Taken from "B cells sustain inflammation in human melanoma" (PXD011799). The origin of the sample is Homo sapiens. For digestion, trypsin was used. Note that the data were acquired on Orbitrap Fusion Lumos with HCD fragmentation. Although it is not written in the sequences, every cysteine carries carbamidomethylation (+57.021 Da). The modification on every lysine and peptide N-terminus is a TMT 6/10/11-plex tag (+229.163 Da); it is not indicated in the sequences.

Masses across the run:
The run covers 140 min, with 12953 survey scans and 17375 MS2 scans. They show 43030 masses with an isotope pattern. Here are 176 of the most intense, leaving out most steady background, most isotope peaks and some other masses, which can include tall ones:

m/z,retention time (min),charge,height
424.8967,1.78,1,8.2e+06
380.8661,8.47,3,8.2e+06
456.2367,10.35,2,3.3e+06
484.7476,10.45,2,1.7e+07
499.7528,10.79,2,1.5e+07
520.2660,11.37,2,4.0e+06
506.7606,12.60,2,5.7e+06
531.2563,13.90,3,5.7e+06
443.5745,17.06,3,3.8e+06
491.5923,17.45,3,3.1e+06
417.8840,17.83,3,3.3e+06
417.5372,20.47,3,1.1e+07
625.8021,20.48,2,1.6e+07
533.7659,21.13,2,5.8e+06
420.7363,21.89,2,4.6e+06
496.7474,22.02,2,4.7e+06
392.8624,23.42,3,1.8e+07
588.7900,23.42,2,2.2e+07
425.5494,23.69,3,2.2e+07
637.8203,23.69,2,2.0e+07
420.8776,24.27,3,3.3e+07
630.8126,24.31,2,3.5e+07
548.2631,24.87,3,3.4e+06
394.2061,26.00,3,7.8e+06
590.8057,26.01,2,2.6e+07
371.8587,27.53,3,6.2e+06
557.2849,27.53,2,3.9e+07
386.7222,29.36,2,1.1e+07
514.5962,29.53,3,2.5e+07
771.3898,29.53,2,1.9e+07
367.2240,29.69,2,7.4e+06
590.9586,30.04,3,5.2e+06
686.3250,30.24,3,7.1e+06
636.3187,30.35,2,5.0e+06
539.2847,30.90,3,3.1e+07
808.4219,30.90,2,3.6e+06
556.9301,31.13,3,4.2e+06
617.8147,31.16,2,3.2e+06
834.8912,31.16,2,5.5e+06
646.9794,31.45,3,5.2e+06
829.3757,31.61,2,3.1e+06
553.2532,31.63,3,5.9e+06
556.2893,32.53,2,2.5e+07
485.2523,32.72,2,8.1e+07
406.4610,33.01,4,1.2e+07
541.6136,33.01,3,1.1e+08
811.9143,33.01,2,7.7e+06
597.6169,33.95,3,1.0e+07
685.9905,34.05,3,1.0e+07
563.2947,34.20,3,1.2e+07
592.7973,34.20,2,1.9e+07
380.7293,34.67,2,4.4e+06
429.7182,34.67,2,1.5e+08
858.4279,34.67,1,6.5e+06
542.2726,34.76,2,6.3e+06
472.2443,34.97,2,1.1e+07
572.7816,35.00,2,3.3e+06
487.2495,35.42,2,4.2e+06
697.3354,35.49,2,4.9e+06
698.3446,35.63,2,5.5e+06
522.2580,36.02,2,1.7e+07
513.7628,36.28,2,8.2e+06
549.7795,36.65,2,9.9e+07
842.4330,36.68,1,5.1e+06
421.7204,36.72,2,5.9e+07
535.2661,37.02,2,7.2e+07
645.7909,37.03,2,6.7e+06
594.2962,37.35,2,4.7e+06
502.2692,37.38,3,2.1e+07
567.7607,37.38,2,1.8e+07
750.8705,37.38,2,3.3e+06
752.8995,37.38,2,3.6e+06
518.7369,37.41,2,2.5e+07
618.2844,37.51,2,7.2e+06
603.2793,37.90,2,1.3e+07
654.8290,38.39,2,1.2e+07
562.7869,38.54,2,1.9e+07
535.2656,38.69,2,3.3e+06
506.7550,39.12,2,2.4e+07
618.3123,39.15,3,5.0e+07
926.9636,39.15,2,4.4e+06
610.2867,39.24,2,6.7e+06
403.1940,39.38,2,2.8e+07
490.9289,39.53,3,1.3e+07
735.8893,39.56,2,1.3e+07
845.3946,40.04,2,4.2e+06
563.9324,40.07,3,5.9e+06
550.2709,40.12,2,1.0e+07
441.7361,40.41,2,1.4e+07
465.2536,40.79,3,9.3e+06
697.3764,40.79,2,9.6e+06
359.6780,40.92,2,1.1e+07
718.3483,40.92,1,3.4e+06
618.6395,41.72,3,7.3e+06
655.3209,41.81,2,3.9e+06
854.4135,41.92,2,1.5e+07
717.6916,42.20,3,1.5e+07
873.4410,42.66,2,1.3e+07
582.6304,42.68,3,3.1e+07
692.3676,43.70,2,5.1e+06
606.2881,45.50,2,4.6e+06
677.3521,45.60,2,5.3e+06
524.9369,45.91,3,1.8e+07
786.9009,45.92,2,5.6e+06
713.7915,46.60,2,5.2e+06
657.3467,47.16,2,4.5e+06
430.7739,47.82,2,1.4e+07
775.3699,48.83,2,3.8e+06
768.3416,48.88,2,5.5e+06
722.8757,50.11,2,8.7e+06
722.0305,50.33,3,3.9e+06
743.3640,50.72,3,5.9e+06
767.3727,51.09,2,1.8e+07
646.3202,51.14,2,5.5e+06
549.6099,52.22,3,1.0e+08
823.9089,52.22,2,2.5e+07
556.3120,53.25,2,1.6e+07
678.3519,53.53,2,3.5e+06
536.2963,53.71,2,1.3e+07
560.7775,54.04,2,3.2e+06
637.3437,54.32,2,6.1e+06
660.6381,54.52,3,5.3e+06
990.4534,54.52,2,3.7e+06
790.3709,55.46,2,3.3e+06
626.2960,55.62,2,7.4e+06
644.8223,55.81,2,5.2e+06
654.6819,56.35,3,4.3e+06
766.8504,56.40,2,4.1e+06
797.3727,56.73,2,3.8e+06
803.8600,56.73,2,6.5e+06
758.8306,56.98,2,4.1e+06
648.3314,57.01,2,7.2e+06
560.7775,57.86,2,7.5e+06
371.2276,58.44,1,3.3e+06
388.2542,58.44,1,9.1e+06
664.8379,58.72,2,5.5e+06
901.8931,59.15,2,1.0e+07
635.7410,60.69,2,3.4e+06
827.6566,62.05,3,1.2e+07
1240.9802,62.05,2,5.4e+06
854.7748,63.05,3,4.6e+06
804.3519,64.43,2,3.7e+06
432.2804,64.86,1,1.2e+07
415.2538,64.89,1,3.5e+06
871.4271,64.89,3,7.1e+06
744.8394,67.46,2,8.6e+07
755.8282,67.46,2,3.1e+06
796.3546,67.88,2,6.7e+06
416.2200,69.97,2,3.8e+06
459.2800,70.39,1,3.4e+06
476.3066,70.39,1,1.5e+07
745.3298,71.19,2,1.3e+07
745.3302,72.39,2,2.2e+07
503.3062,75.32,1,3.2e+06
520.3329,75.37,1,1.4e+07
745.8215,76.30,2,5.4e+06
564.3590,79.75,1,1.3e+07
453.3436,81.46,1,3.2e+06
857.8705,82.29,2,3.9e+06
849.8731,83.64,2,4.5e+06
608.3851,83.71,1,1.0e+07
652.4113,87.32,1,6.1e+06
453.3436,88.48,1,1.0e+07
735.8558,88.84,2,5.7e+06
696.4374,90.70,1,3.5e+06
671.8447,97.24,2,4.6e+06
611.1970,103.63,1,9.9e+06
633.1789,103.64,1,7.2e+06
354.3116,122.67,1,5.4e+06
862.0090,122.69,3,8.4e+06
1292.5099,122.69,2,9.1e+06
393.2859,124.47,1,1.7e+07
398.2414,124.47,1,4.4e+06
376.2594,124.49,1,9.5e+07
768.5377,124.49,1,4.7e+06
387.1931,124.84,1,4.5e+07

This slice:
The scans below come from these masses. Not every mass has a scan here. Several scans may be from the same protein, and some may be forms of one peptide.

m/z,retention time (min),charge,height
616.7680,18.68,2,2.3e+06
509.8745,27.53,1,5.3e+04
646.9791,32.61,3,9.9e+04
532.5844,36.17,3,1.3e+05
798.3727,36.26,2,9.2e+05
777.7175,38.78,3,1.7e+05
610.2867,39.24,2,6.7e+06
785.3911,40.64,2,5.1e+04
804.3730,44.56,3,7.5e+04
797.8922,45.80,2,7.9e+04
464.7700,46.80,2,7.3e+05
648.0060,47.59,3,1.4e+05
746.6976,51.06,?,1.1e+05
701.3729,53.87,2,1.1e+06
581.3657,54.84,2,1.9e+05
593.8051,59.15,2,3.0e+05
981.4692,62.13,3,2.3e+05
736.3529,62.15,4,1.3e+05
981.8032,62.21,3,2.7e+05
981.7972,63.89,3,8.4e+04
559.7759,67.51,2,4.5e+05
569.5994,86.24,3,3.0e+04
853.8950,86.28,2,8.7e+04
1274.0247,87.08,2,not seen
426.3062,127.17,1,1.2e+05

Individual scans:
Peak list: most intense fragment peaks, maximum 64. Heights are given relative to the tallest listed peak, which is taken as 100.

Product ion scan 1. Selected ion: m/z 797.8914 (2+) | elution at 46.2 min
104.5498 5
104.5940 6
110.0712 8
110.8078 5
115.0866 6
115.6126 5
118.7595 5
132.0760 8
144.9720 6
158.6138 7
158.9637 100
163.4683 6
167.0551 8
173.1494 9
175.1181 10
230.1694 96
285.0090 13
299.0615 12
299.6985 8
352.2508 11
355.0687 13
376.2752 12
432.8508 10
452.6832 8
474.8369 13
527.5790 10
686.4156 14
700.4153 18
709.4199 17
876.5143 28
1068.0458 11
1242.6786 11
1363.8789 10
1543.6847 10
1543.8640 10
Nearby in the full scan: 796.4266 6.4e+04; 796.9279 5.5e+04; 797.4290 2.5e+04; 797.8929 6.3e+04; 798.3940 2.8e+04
Fragment matches: no assignments
Peptide matches: none found

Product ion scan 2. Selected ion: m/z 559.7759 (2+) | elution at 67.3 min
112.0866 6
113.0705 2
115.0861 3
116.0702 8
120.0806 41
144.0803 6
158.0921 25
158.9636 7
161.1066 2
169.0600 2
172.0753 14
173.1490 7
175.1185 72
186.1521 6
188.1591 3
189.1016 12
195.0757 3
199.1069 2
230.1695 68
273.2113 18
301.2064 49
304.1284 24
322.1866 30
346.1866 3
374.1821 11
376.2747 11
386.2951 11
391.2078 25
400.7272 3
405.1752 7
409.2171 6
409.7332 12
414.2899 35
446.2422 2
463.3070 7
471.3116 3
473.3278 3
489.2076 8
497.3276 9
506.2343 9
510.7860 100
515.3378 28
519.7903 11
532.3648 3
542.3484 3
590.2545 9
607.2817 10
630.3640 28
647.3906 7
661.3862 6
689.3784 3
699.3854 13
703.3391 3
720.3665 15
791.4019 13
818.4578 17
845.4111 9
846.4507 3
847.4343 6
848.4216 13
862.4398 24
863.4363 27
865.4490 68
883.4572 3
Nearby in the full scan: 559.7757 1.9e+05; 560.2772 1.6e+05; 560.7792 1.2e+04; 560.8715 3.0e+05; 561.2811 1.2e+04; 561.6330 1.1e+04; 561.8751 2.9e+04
Fragment matches:
175.12: y1
322.19: y2
301.21: b1
414.29: b2
515.34: b3
630.36: b4
158.09: y1-NH3
391.21: y3-H3PO4
506.23: y4-H3PO4
607.28: y5-H3PO4
720.37: y6-H3PO4
497.33: b3-H2O
699.39: b5-H3PO4
846.45: b6-H3PO4
273.21: a1
386.30: a2
510.79: precursor-H3PO4^2+
112.09: imm(R-NH3)
120.08: imm(F)
230.17: intact tag
Peptide matches:
* ALTDS(+79.97)FR (0.99)
From: Sorcin (SRI, P30626)

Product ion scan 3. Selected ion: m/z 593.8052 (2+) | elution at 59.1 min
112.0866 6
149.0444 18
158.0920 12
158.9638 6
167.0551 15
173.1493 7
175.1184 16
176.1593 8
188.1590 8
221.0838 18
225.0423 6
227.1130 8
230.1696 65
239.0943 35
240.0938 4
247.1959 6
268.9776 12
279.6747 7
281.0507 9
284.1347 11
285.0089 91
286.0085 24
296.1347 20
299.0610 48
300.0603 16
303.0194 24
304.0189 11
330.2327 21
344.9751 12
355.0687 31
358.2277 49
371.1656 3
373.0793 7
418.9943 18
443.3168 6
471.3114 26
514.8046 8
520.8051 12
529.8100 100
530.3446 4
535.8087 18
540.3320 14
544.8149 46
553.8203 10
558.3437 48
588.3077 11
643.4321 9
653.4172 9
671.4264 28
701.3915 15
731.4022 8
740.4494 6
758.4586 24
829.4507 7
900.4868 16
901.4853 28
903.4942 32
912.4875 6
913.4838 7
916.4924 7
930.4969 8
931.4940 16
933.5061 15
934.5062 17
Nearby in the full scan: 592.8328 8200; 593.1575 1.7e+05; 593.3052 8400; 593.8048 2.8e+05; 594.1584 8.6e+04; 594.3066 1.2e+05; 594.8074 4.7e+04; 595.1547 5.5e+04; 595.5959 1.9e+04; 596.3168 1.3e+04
Fragment matches:
175.12: y1
358.23: b1
471.31: b2
558.34: b3
671.43: b4
758.46: b5
158.09: y1-NH3
731.40: y7-H3PO4
540.33: b3-H2O
653.42: b4-H2O
740.45: b5-H2O
330.23: a1
443.32: a2
530.34: a3
643.43: a4
544.81: precursor-H3PO4^2+
112.09: imm(R-NH3)
230.17: intact tag
Peptide matches:
* QLSLSSS(+79.97)R (0.70)
* QLSLSS(+79.97)SR (0.20)
* QLSLS(+79.97)SSR (0.05)
From: LIM domain-containing protein 1 (LIMD1, Q9UGP4)

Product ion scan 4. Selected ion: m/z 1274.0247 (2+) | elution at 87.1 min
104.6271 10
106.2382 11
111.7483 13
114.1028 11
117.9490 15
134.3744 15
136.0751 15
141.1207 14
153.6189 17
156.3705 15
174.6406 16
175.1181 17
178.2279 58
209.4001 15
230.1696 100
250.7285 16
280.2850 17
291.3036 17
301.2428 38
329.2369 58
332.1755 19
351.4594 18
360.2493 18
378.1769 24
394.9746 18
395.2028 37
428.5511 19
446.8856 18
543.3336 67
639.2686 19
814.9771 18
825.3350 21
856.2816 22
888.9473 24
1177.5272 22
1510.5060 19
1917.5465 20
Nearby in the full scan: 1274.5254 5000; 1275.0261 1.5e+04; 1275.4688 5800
Fragment matches:
175.12: y1
395.20: y3
639.27: y5
825.34: y7
329.24: b1
543.33: b3
378.18: y3-NH3
301.24: a1
136.08: imm(Y)
230.17: intact tag
Peptide matches:
* VVDYS(+79.97)QFQESDDADEDYGR (0.55)
* VVDY(+79.97)SQFQESDDADEDYGR (0.20)
* VVDYSQFQES(+79.97)DDADEDYGR (0.15)
From: Nuclear ubiquitous casein and cyclin-dependent kinase substrate 1 (NUCKS1, Q9H1E3)

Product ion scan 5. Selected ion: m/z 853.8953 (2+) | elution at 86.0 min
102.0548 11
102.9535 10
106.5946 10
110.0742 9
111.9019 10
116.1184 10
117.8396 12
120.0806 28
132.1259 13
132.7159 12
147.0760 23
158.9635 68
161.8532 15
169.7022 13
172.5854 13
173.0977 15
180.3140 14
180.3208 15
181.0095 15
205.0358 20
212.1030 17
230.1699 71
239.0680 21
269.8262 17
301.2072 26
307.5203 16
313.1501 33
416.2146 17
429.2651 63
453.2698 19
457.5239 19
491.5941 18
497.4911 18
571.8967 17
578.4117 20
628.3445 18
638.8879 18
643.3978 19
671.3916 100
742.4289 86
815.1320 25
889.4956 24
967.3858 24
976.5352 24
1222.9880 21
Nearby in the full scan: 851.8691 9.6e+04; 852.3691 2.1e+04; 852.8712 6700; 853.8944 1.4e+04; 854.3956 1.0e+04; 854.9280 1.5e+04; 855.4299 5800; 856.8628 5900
Fragment matches:
147.08: y1
301.21: b1
429.27: b2
671.39: b4
742.43: b5
889.50: b6
976.54: b7
643.40: a4
102.05: imm(E)
120.08: imm(F)
230.17: intact tag
Peptide matches:
* AQIEAFSSS(+79.97)QTTQ (0.40)
* AQIEAFSS(+79.97)SQTTQ (0.25)
* AQIEAFSSSQTT(+79.97)Q (0.20)
* AQIEAFSSSQT(+79.97)TQ (0.10)
From: Adhesion G-protein coupled receptor G5 (ADGRG5, Q8IZF4)

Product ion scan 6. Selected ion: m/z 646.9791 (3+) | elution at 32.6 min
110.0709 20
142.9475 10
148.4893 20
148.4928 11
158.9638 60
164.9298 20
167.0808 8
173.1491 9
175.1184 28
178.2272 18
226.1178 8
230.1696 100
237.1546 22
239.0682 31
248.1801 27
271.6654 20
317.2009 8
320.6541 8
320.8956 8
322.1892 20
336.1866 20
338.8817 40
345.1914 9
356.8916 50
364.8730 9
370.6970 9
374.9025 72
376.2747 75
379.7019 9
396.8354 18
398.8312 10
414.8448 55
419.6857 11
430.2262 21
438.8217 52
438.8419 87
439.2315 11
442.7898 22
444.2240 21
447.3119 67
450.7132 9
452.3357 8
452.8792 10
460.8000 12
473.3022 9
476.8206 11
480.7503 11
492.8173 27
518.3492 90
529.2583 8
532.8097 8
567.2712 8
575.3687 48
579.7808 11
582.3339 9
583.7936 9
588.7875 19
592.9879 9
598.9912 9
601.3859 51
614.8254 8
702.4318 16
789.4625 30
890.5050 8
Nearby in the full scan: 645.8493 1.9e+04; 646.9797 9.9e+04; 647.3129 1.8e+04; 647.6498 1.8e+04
Fragment matches:
376.27: y1
447.31: y2
518.35: y3
317.20: b1
473.30: b2
237.15: b2^2+
320.65: b3^2+
601.39: y4-CH4SO
702.43: y5-CH4SO
789.46: y6-CH4SO
271.67: b3-H3PO4^2+
336.19: b4-H3PO4^2+
379.70: b5-H3PO4^2+
419.69: b5-H2O^2+
444.22: b6-H3PO4^2+
588.79: b9-H3PO4^2+
230.17: intact tag
Peptide matches:
* SRS(+79.97)ESETSTM(+15.99)AAK (0.98)
From: Protein ARK2N (ARK2N, Q96B23)

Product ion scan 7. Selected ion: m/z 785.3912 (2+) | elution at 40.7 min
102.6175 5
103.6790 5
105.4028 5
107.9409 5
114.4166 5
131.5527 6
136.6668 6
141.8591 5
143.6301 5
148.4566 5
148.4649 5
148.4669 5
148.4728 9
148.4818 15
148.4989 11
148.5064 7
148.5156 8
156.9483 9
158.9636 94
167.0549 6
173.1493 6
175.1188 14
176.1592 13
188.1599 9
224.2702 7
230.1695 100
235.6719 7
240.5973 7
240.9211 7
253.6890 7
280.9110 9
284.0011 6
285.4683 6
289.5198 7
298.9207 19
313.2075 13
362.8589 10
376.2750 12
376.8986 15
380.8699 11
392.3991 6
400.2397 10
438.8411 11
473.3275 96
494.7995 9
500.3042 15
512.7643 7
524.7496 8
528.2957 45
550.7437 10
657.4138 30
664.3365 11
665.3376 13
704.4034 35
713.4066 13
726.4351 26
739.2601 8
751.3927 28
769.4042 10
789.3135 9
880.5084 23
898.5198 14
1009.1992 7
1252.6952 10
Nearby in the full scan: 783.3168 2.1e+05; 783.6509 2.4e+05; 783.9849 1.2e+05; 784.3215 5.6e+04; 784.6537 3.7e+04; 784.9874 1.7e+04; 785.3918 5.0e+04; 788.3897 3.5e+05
Fragment matches:
376.28: y1
473.33: y2
657.41: y4
726.44: y5-H3PO4
880.51: y7-H3PO4
400.24: b2-CH4SO
528.30: b3-CH4SO
230.17: intact tag
Peptide matches:
* M(+15.99)SQPGS(+79.97)PSPK (0.35)
* M(+15.99)S(+79.97)QPGSPSPK (0.25)
From: Chromodomain-helicase-DNA-binding protein 4 (CHD4, Q14839), if the peptide is right

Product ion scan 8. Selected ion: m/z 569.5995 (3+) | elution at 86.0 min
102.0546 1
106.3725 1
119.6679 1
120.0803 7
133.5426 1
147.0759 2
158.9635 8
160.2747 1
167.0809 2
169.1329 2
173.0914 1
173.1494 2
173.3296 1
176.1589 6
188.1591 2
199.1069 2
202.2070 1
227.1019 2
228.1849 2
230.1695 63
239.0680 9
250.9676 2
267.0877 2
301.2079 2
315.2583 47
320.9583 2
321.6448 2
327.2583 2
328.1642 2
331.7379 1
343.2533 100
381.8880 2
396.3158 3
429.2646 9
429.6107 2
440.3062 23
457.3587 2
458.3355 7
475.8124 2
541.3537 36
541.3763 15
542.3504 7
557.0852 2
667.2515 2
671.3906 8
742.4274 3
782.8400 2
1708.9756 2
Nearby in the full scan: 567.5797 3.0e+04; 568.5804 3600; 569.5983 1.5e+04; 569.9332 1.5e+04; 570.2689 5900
Fragment matches:
147.08: y1
301.21: b1
429.26: b2
542.35: b3
671.39: b4
742.43: b5
102.05: imm(E)
120.08: imm(F)
230.17: intact tag
Peptide matches:
* AQIEAFS(+79.97)SSQTTQ (0.30)
* AQIEAFSS(+79.97)SQTTQ (0.15)
* AQIEAFSSS(+79.97)QTTQ (0.15)
* AQIEAFSSSQT(+79.97)TQ (0.10)
From: Adhesion G-protein coupled receptor G5 (ADGRG5, Q8IZF4), if the peptide is right

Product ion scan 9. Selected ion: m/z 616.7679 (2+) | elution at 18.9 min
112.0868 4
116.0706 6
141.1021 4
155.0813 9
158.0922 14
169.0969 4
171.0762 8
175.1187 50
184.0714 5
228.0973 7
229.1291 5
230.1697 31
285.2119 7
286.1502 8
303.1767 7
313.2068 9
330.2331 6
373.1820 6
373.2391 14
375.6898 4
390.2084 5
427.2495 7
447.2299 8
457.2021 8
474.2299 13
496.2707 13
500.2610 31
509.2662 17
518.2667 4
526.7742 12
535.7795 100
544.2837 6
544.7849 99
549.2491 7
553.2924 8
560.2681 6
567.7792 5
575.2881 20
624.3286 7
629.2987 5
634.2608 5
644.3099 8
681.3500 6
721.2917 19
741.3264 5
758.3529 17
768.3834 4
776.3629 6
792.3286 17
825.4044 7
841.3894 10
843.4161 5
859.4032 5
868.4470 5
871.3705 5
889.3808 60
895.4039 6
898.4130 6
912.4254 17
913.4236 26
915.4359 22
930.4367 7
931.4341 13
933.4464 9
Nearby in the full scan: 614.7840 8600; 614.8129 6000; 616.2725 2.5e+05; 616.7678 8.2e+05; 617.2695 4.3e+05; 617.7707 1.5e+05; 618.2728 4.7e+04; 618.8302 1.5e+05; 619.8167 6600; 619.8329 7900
Fragment matches:
175.12: y1
303.18: y3
390.21: y4
447.23: y5
518.27: y6
575.29: y7
158.09: y1-NH3
229.13: y2-NH3
286.15: y3-NH3
373.18: y4-NH3
500.26: y6-H2O
644.31: y8-H3PO4
758.35: y9-H3PO4
427.25: b2-CH4SO
560.27: b3-H3PO4
567.78: precursor-H3PO4^2+
112.09: imm(R-NH3)
230.17: intact tag
Peptide matches:
* M(+15.99)NS(+79.97)GAGSGAR (0.99)
From: Probable E3 ubiquitin-protein ligase HERC1 (HERC1, Q15751)

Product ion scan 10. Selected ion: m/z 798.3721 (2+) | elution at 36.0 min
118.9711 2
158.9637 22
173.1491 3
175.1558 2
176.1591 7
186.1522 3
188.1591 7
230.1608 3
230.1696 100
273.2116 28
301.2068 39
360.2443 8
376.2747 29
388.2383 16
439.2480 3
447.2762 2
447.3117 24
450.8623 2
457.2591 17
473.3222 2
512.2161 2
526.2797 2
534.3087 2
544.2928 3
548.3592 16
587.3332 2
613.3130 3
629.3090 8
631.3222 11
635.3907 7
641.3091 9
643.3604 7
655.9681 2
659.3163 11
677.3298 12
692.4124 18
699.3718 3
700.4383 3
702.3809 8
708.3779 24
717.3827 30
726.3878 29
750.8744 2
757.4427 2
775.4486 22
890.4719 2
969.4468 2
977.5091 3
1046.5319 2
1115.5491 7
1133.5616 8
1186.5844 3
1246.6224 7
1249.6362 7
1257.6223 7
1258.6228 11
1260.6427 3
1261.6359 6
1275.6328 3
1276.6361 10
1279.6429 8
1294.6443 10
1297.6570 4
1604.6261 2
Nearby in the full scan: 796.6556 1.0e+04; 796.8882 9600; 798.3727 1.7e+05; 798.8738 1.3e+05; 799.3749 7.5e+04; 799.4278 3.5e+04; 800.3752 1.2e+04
Fragment matches:
376.27: y1
447.31: y2
548.36: y3
635.39: y4
692.41: y5
301.21: b1
388.24: b2
775.45: y6-CH4SO
890.47: y7-CH4SO
457.26: b3-H2O
544.29: b4-H3PO4
659.32: b5-H3PO4
273.21: a1
360.24: a2
447.28: a3
230.17: intact tag
Peptide matches:
* ASSS(+79.97)DM(+15.99)GSTAK (0.50)
* ASS(+79.97)SDM(+15.99)GSTAK (0.45)
From: DNA topoisomerase 3-alpha (TOP3A, Q13472)

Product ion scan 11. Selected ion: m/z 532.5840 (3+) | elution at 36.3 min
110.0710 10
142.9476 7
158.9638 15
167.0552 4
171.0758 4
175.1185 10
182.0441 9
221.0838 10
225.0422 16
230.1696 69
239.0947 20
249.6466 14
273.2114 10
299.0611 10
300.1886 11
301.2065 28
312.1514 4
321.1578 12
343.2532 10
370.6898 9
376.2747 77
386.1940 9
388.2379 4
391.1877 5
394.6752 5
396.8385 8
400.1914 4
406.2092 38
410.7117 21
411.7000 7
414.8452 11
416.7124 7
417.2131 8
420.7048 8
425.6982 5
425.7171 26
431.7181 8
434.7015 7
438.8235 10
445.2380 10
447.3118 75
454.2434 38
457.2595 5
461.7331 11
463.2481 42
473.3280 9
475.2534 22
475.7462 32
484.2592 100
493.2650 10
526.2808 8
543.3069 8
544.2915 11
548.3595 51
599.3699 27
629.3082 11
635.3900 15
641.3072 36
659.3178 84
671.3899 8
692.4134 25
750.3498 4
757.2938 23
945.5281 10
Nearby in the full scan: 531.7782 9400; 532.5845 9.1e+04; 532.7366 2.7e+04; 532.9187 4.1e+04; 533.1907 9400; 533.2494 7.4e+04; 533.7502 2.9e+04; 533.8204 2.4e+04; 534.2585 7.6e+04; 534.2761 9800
Fragment matches:
376.27: y1
447.31: y2
548.36: y3
635.39: y4
692.41: y5
301.21: b1
388.24: b2
757.29: b5
457.26: b3-H3PO4
544.29: b4-H3PO4
659.32: b5-H3PO4
273.21: a1
230.17: intact tag
Peptide matches:
* ASS(+79.97)SDM(+15.99)GSTAK (0.65)
* ASSS(+79.97)DM(+15.99)GSTAK (0.30)
From: DNA topoisomerase 3-alpha (TOP3A, Q13472)

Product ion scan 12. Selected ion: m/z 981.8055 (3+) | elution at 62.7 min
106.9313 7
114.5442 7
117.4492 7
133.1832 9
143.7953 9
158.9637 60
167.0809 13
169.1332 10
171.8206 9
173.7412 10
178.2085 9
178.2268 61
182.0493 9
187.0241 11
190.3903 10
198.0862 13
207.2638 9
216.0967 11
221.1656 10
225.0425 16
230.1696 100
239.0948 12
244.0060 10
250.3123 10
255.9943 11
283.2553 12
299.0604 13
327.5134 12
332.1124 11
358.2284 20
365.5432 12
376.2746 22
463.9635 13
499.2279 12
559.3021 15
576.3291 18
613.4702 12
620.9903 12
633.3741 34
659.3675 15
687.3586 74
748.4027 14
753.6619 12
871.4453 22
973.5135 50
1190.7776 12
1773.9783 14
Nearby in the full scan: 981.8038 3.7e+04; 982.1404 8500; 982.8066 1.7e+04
Fragment matches:
376.27: y1
633.37: y3
748.40: y4
973.51: y6
358.23: b1
559.30: b4
687.36: b5
871.45: b7
659.37: a5
230.17: intact tag
Peptide matches:
* QGGSQPSSFS(+79.97)PGQSQVTPQDQEK at M+1 (0.50)
* QGGSQPSS(+79.97)FSPGQSQVTPQDQEK at M+1 (0.20)
* QGGSQPSSFSPGQSQVT(+79.97)PQDQEK at M+1 (0.15)
From: Cleavage stimulation factor subunit 2 tau variant (CSTF2T, Q9H0L4)

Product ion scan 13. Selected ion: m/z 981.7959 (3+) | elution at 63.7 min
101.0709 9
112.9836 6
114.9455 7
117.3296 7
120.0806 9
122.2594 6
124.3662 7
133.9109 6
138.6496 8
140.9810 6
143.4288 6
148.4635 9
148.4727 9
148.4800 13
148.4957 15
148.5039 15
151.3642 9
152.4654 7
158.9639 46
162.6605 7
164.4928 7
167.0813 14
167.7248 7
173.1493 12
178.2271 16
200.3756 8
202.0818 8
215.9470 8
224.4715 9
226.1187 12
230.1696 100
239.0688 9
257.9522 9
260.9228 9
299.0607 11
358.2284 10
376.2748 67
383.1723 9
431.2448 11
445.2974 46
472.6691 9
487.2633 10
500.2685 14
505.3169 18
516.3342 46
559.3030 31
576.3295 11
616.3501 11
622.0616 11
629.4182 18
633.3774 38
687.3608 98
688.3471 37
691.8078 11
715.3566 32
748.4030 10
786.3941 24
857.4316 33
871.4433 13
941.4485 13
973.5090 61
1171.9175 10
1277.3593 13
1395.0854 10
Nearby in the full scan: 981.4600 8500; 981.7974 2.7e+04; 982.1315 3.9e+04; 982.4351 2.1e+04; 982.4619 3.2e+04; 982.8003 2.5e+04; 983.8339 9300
Fragment matches:
376.27: y1
505.32: y2
633.38: y3
748.40: y4
973.51: y6
487.26: y6^2+
358.23: b1
559.30: b4
687.36: b5
871.44: b7
616.35: y3-NH3
941.45: b8-NH3
202.08: int(GGS)
101.07: imm(Q)
120.08: imm(F)
230.17: intact tag
Peptide matches:
* QGGSQPSSFS(+79.97)PGQSQVTPQDQEK at M+1 (0.80)
* QGGSQPSSFSPGQSQVT(+79.97)PQDQEK at M+1 (0.05)
From: Cleavage stimulation factor subunit 2 tau variant (CSTF2T, Q9H0L4)

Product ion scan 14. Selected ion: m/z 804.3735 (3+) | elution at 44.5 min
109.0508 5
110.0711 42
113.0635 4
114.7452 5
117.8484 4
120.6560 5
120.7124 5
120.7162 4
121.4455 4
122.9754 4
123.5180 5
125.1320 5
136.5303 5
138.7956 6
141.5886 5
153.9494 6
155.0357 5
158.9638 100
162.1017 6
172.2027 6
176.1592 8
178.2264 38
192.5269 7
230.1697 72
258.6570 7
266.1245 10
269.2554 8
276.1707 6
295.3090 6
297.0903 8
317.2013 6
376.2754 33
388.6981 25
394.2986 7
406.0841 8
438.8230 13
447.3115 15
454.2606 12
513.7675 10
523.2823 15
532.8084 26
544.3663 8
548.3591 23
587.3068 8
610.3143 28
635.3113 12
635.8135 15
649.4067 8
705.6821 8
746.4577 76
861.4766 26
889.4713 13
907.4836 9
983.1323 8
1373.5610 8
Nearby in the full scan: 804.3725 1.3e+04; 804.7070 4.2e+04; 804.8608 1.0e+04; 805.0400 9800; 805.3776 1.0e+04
Fragment matches:
376.28: y1
447.31: y2
548.36: y3
649.41: y4
746.46: y5
317.20: b1
454.26: b2
523.28: b3-H2O
610.31: b4-H3PO4
110.07: imm(H)
230.17: intact tag
Peptide matches:
* SHSS(+79.97)PS(+79.97)LHQDEAPTTAK (0.50)
* SHS(+79.97)SPS(+79.97)LHQDEAPTTAK (0.45)
From: PH and SEC7 domain-containing protein 4 (PSD4, Q8NDX1)

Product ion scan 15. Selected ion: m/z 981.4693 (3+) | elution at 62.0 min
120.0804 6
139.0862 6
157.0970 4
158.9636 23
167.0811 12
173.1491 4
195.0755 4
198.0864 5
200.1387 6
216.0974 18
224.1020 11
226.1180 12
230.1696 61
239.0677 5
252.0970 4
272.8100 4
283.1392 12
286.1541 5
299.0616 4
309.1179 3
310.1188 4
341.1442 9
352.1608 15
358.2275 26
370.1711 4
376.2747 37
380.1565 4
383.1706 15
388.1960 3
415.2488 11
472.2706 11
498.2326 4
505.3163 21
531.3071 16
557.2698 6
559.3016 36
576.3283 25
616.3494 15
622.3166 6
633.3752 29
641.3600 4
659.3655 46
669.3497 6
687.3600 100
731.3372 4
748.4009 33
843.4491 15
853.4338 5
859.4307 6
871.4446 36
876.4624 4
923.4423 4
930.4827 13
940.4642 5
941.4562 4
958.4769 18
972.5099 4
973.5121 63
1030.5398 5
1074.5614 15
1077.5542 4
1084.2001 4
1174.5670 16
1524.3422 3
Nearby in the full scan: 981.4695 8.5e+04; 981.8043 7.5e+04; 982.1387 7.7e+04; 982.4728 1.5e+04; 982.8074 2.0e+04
Fragment matches:
376.27: y1
505.32: y2
633.38: y3
748.40: y4
876.46: y5
973.51: y6
1074.56: y7
358.23: b1
415.25: b2
472.27: b3
559.30: b4
687.36: b5
871.44: b7
958.48: b8
616.35: y3-NH3
859.43: y5-NH3
669.35: b5-H2O
853.43: b7-H2O
940.46: b8-H2O
941.46: b8-NH3
1174.57: b10-H3PO4
531.31: a4
659.37: a5
843.45: a7
930.48: a8
198.09: int(SQ-H2O)
216.10: int(SQ)
226.12: int(QP)
283.14: int(PGQ)
341.14: int(PQD)
370.17: int(GSQP)
498.23: int(PGQSQ)
120.08: imm(F)
230.17: intact tag
Peptide matches:
* QGGSQPSSFS(+79.97)PGQSQVTPQDQEK (0.95)
From: Cleavage stimulation factor subunit 2 tau variant (CSTF2T, Q9H0L4)

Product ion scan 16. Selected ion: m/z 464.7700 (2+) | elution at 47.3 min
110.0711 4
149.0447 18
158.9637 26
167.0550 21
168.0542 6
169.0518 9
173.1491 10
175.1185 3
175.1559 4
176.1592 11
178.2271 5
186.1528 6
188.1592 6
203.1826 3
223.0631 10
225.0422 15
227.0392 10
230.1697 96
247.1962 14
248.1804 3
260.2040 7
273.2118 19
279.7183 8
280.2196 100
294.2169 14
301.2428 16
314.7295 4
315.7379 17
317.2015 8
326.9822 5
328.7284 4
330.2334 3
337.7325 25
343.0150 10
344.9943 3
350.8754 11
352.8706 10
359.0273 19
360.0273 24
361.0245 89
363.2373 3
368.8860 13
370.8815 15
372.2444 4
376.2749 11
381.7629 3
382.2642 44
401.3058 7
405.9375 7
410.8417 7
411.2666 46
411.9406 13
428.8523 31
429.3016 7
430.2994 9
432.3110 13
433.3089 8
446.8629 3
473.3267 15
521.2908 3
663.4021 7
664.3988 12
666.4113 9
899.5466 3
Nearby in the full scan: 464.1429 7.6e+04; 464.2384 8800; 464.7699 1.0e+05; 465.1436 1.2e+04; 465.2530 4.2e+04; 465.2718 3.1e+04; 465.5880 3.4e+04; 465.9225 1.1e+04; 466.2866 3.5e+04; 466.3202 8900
Fragment matches: no assignments
Peptide matches: not identified

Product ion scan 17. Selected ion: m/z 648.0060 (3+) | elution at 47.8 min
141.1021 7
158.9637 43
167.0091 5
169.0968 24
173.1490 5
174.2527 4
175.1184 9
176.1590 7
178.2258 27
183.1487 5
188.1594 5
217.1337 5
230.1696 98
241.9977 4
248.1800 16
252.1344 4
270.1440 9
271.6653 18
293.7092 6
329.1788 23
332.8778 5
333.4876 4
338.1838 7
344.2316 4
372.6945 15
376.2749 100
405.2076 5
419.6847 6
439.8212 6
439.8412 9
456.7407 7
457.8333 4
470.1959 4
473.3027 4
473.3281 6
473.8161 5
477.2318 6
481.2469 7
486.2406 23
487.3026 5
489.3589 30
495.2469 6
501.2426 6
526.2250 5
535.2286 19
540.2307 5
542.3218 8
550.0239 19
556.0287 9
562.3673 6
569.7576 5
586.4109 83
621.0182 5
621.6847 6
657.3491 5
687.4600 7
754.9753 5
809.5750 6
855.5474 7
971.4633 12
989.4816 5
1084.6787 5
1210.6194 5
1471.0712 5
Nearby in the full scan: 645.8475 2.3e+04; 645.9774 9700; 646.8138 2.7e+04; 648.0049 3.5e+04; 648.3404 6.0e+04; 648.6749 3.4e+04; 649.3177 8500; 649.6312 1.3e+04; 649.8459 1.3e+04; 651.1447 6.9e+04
Fragment matches:
376.27: y1
489.36: y2
586.41: y3
293.71: y3^2+
687.46: y4
344.23: y4^2+
855.55: y6
473.30: b2
542.32: b3-H3PO4
271.67: b3-H3PO4^2+
657.35: b4-H3PO4
329.18: b4-H3PO4^2+
419.68: b5-H2O^2+
989.48: b8-H3PO4
495.25: b8-H3PO4^2+
535.23: b8-H2O^2+
252.13: int(PAT-H2O)
270.14: int(PAT)
230.17: intact tag
Peptide matches:
* RSS(+79.97)DTSGSPATPLK (0.90)
From: Amyloid beta A4 precursor protein-binding family B member 1-interacting protein (APBB1IP, Q7Z5R6)

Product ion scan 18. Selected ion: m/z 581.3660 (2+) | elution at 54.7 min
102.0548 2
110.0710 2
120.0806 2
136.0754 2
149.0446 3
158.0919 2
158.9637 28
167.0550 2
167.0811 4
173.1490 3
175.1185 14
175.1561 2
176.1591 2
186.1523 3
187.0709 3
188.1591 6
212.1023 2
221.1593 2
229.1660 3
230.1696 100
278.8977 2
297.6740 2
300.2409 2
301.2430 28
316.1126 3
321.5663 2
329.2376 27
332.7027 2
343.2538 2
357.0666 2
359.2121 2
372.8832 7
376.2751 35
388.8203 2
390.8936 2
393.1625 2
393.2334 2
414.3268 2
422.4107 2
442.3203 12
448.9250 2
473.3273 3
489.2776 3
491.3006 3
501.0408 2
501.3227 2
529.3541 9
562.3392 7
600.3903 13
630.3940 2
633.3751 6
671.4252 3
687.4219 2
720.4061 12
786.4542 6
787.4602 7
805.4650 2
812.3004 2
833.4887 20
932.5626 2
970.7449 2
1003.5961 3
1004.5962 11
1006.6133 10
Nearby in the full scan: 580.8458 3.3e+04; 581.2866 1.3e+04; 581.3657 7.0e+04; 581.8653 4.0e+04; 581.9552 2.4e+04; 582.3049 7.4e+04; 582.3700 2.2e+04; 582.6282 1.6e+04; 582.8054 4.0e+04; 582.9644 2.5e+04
Fragment matches:
376.28: y1
491.30: y2
562.34: y3
633.38: y4
720.41: y5
833.49: y6
329.24: b1
442.32: b2
529.35: b3
600.39: b4
671.43: b5
786.45: b6
301.24: a1
414.33: a2
187.07: int(AD)
230.17: intact tag
787.46: b6 13C
Peptide matches:
* VLSAADK (0.99)
From: Hemoglobin subunit alpha (HBA, P01966, Bos taurus) (or a close relative), a common contaminant

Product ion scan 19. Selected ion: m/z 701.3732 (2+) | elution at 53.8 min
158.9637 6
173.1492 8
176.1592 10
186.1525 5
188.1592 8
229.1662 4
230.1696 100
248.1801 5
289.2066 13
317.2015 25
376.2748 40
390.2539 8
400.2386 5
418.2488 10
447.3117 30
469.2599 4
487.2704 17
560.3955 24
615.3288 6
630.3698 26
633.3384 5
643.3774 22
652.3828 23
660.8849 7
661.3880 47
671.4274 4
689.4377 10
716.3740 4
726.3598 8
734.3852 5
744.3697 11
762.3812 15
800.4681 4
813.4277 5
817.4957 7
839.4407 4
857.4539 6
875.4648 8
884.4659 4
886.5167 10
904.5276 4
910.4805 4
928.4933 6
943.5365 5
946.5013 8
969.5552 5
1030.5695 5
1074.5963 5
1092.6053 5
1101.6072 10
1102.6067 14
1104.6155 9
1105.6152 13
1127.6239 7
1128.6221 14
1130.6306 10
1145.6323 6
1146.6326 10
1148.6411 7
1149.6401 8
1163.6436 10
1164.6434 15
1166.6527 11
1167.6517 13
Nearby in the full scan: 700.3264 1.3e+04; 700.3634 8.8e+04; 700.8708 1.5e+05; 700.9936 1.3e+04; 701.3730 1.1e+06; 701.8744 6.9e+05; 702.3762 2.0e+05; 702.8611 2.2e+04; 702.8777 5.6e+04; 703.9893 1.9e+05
Fragment matches:
376.27: y1
447.31: y2
560.40: y3
689.44: y4
817.50: y5
317.20: b1
418.25: b2
671.43: y4-H2O
800.47: y5-NH3
886.52: y6-H3PO4
400.24: b2-H2O
487.27: b3-H3PO4
615.33: b4-H3PO4
744.37: b5-H3PO4
857.45: b6-H3PO4
928.49: b7-H3PO4
289.21: a1
390.25: a2
652.38: precursor-H3PO4^2+
230.17: intact tag
Peptide matches:
* STS(+79.97)QELAK (0.95)
* ST(+79.97)SQELAK (0.05)
From: Solute carrier family 45 member 4 (SLC45A4, Q5BKX6)

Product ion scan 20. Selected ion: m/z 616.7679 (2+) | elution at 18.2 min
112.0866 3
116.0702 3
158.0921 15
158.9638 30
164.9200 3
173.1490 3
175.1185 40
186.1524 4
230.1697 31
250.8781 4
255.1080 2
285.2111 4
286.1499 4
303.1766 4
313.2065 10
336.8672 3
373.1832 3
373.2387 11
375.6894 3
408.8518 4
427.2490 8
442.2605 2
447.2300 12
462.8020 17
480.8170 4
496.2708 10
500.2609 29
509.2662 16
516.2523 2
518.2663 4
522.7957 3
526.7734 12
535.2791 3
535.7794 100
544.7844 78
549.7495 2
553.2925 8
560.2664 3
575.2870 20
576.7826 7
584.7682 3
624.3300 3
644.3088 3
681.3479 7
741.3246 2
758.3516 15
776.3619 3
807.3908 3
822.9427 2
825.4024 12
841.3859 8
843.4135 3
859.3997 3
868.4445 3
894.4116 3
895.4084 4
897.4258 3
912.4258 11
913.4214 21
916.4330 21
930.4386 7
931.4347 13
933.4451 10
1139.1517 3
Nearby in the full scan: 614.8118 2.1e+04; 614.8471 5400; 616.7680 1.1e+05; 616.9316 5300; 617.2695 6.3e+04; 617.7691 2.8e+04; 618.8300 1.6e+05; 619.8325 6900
The same precursor as scan 9. The peaks in common include scan 9's y1, y3, y5, y6 and y7.
Fragment matches:
175.12: y1
303.18: y3
447.23: y5
518.27: y6
575.29: y7
158.09: y1-NH3
286.15: y3-NH3
373.18: y4-NH3
500.26: y6-H2O
644.31: y8-H3PO4
758.35: y9-H3PO4
427.25: b2-CH4SO
560.27: b3-H3PO4
584.77: precursor-CH4SO^2+
112.09: imm(R-NH3)
230.17: intact tag
Peptide matches:
* M(+15.99)NS(+79.97)GAGSGAR (0.99)
From: Probable E3 ubiquitin-protein ligase HERC1 (HERC1, Q15751)

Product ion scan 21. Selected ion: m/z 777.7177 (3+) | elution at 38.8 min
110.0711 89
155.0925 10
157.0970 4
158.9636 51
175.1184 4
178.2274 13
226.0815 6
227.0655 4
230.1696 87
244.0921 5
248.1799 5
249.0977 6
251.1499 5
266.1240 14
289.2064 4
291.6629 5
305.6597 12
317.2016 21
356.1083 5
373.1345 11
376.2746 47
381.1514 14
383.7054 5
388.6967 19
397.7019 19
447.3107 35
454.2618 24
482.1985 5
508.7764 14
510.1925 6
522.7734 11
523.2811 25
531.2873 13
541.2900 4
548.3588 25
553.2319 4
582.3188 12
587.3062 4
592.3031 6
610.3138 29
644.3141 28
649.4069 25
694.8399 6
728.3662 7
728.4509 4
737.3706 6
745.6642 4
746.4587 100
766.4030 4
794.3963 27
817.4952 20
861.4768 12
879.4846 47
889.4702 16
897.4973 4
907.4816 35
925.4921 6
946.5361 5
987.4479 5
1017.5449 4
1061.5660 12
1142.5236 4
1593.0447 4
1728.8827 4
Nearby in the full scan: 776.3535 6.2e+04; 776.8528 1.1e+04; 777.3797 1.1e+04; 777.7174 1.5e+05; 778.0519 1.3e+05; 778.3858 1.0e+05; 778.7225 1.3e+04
Fragment matches:
376.27: y1
447.31: y2
548.36: y3
649.41: y4
746.46: y5
817.50: y6
946.54: y7
1061.57: y8
531.29: y8^2+
317.20: b1
454.26: b2
541.29: b3
1142.52: b8
728.45: y5-H2O
523.28: b3-H2O
610.31: b4-H3PO4
305.66: b4-H3PO4^2+
794.40: b6-H3PO4
397.70: b6-H3PO4^2+
907.48: b7-H3PO4
987.45: b7-H2O
522.77: b8-H3PO4^2+
644.31: b10-H3PO4^2+
289.21: a1
244.09: int(QD)
251.15: int(LH)
266.12: int(HQ)
373.13: int(QDE)
381.15: int(HQD)
510.19: int(HQDE)
110.07: imm(H)
230.17: intact tag
Peptide matches:
* SHSS(+79.97)PSLHQDEAPTTAK (0.95)
From: PH and SEC7 domain-containing protein 4 (PSD4, Q8NDX1)

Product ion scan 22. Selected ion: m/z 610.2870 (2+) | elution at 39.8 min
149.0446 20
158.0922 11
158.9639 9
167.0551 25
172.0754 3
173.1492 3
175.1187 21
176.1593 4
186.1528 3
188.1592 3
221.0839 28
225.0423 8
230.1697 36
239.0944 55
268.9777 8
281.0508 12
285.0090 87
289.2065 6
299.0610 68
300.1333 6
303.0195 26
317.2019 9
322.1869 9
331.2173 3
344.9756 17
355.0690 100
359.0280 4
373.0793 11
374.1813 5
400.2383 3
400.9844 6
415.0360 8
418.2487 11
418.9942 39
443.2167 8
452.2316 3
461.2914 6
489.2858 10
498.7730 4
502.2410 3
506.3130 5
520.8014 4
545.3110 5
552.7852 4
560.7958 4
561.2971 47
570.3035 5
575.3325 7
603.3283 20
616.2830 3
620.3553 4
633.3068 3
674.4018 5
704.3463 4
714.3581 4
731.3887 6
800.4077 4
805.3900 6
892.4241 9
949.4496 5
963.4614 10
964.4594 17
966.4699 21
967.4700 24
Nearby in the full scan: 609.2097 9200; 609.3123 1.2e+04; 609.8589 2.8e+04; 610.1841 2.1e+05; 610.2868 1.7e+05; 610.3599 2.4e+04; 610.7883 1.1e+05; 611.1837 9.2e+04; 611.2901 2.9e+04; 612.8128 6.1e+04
Fragment matches:
175.12: y1
322.19: y2
317.20: b1
418.25: b2
489.29: b3
603.33: b4
731.39: b5
158.09: y1-NH3
633.31: y5-H3PO4
704.35: y6-H3PO4
805.39: y7-H3PO4
400.24: b2-H2O
714.36: b5-NH3
800.41: b6-H3PO4
289.21: a1
461.29: a3
575.33: a4
561.30: precursor-H3PO4^2+
230.17: intact tag
Peptide matches:
* STANQS(+79.97)FR (0.99)
From: Rho-associated protein kinase 1 (ROCK1, Q13464)

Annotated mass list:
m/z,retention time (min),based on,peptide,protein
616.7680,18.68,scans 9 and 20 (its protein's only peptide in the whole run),M(+15.99)NS(+79.97)GAGSGAR,HERC1 (rests on one peptide)
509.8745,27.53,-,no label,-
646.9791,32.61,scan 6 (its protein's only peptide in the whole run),SRS(+79.97)ESETSTM(+15.99)AAK,ARK2N (rests on one peptide)
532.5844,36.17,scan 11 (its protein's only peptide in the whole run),ASS(+79.97)SDM(+15.99)GSTAK (site uncertain),TOP3A (rests on one peptide)
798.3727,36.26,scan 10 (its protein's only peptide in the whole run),ASSS(+79.97)DM(+15.99)GSTAK (site uncertain),TOP3A (rests on one peptide)
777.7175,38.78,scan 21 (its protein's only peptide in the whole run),SHSS(+79.97)PSLHQDEAPTTAK,PSD4 (rests on one peptide)
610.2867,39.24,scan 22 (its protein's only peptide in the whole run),STANQS(+79.97)FR,ROCK1 (rests on one peptide)
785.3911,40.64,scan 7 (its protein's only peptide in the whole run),M(+15.99)SQPGS(+79.97)PSPK (only a guess),"CHD4, if the peptide is right (rests on one peptide)"
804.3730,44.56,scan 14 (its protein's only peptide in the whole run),SHSS(+79.97)PS(+79.97)LHQDEAPTTAK (site uncertain),PSD4 (rests on one peptide)
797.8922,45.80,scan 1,no label,-
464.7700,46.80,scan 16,no label,-
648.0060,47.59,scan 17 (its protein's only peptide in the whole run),RSS(+79.97)DTSGSPATPLK,APBB1IP (rests on one peptide)
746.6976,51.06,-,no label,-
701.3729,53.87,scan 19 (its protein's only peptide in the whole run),STS(+79.97)QELAK (site uncertain),SLC45A4 (rests on one peptide)
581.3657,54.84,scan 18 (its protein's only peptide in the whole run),VLSAADK,"HBA of Bos taurus (or a close relative), a contaminant (rests on one peptide)"
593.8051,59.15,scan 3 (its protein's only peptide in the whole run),QLSLSSS(+79.97)R (site uncertain),LIMD1 (rests on one peptide)
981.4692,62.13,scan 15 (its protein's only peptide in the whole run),QGGSQPSSFS(+79.97)PGQSQVTPQDQEK,CSTF2T (rests on one peptide)
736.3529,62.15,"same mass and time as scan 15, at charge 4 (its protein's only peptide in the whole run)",QGGSQPSSFS(+79.97)PGQSQVTPQDQEK,CSTF2T (rests on one peptide)
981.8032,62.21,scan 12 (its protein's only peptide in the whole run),QGGSQPSSFS(+79.97)PGQSQVTPQDQEK at M+1 (site uncertain),CSTF2T (rests on one peptide)
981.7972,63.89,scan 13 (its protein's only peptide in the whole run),QGGSQPSSFS(+79.97)PGQSQVTPQDQEK at M+1 (site uncertain),CSTF2T (rests on one peptide)
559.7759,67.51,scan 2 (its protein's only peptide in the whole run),ALTDS(+79.97)FR,SRI (rests on one peptide)
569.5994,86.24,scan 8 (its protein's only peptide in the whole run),AQIEAFS(+79.97)SSQTTQ (only a guess),"ADGRG5, if the peptide is right (rests on one peptide)"
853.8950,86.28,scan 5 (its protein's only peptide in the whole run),AQIEAFSSS(+79.97)QTTQ (site uncertain),ADGRG5 (rests on one peptide)
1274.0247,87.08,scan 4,VVDYS(+79.97)QFQESDDADEDYGR (site uncertain),NUCKS1
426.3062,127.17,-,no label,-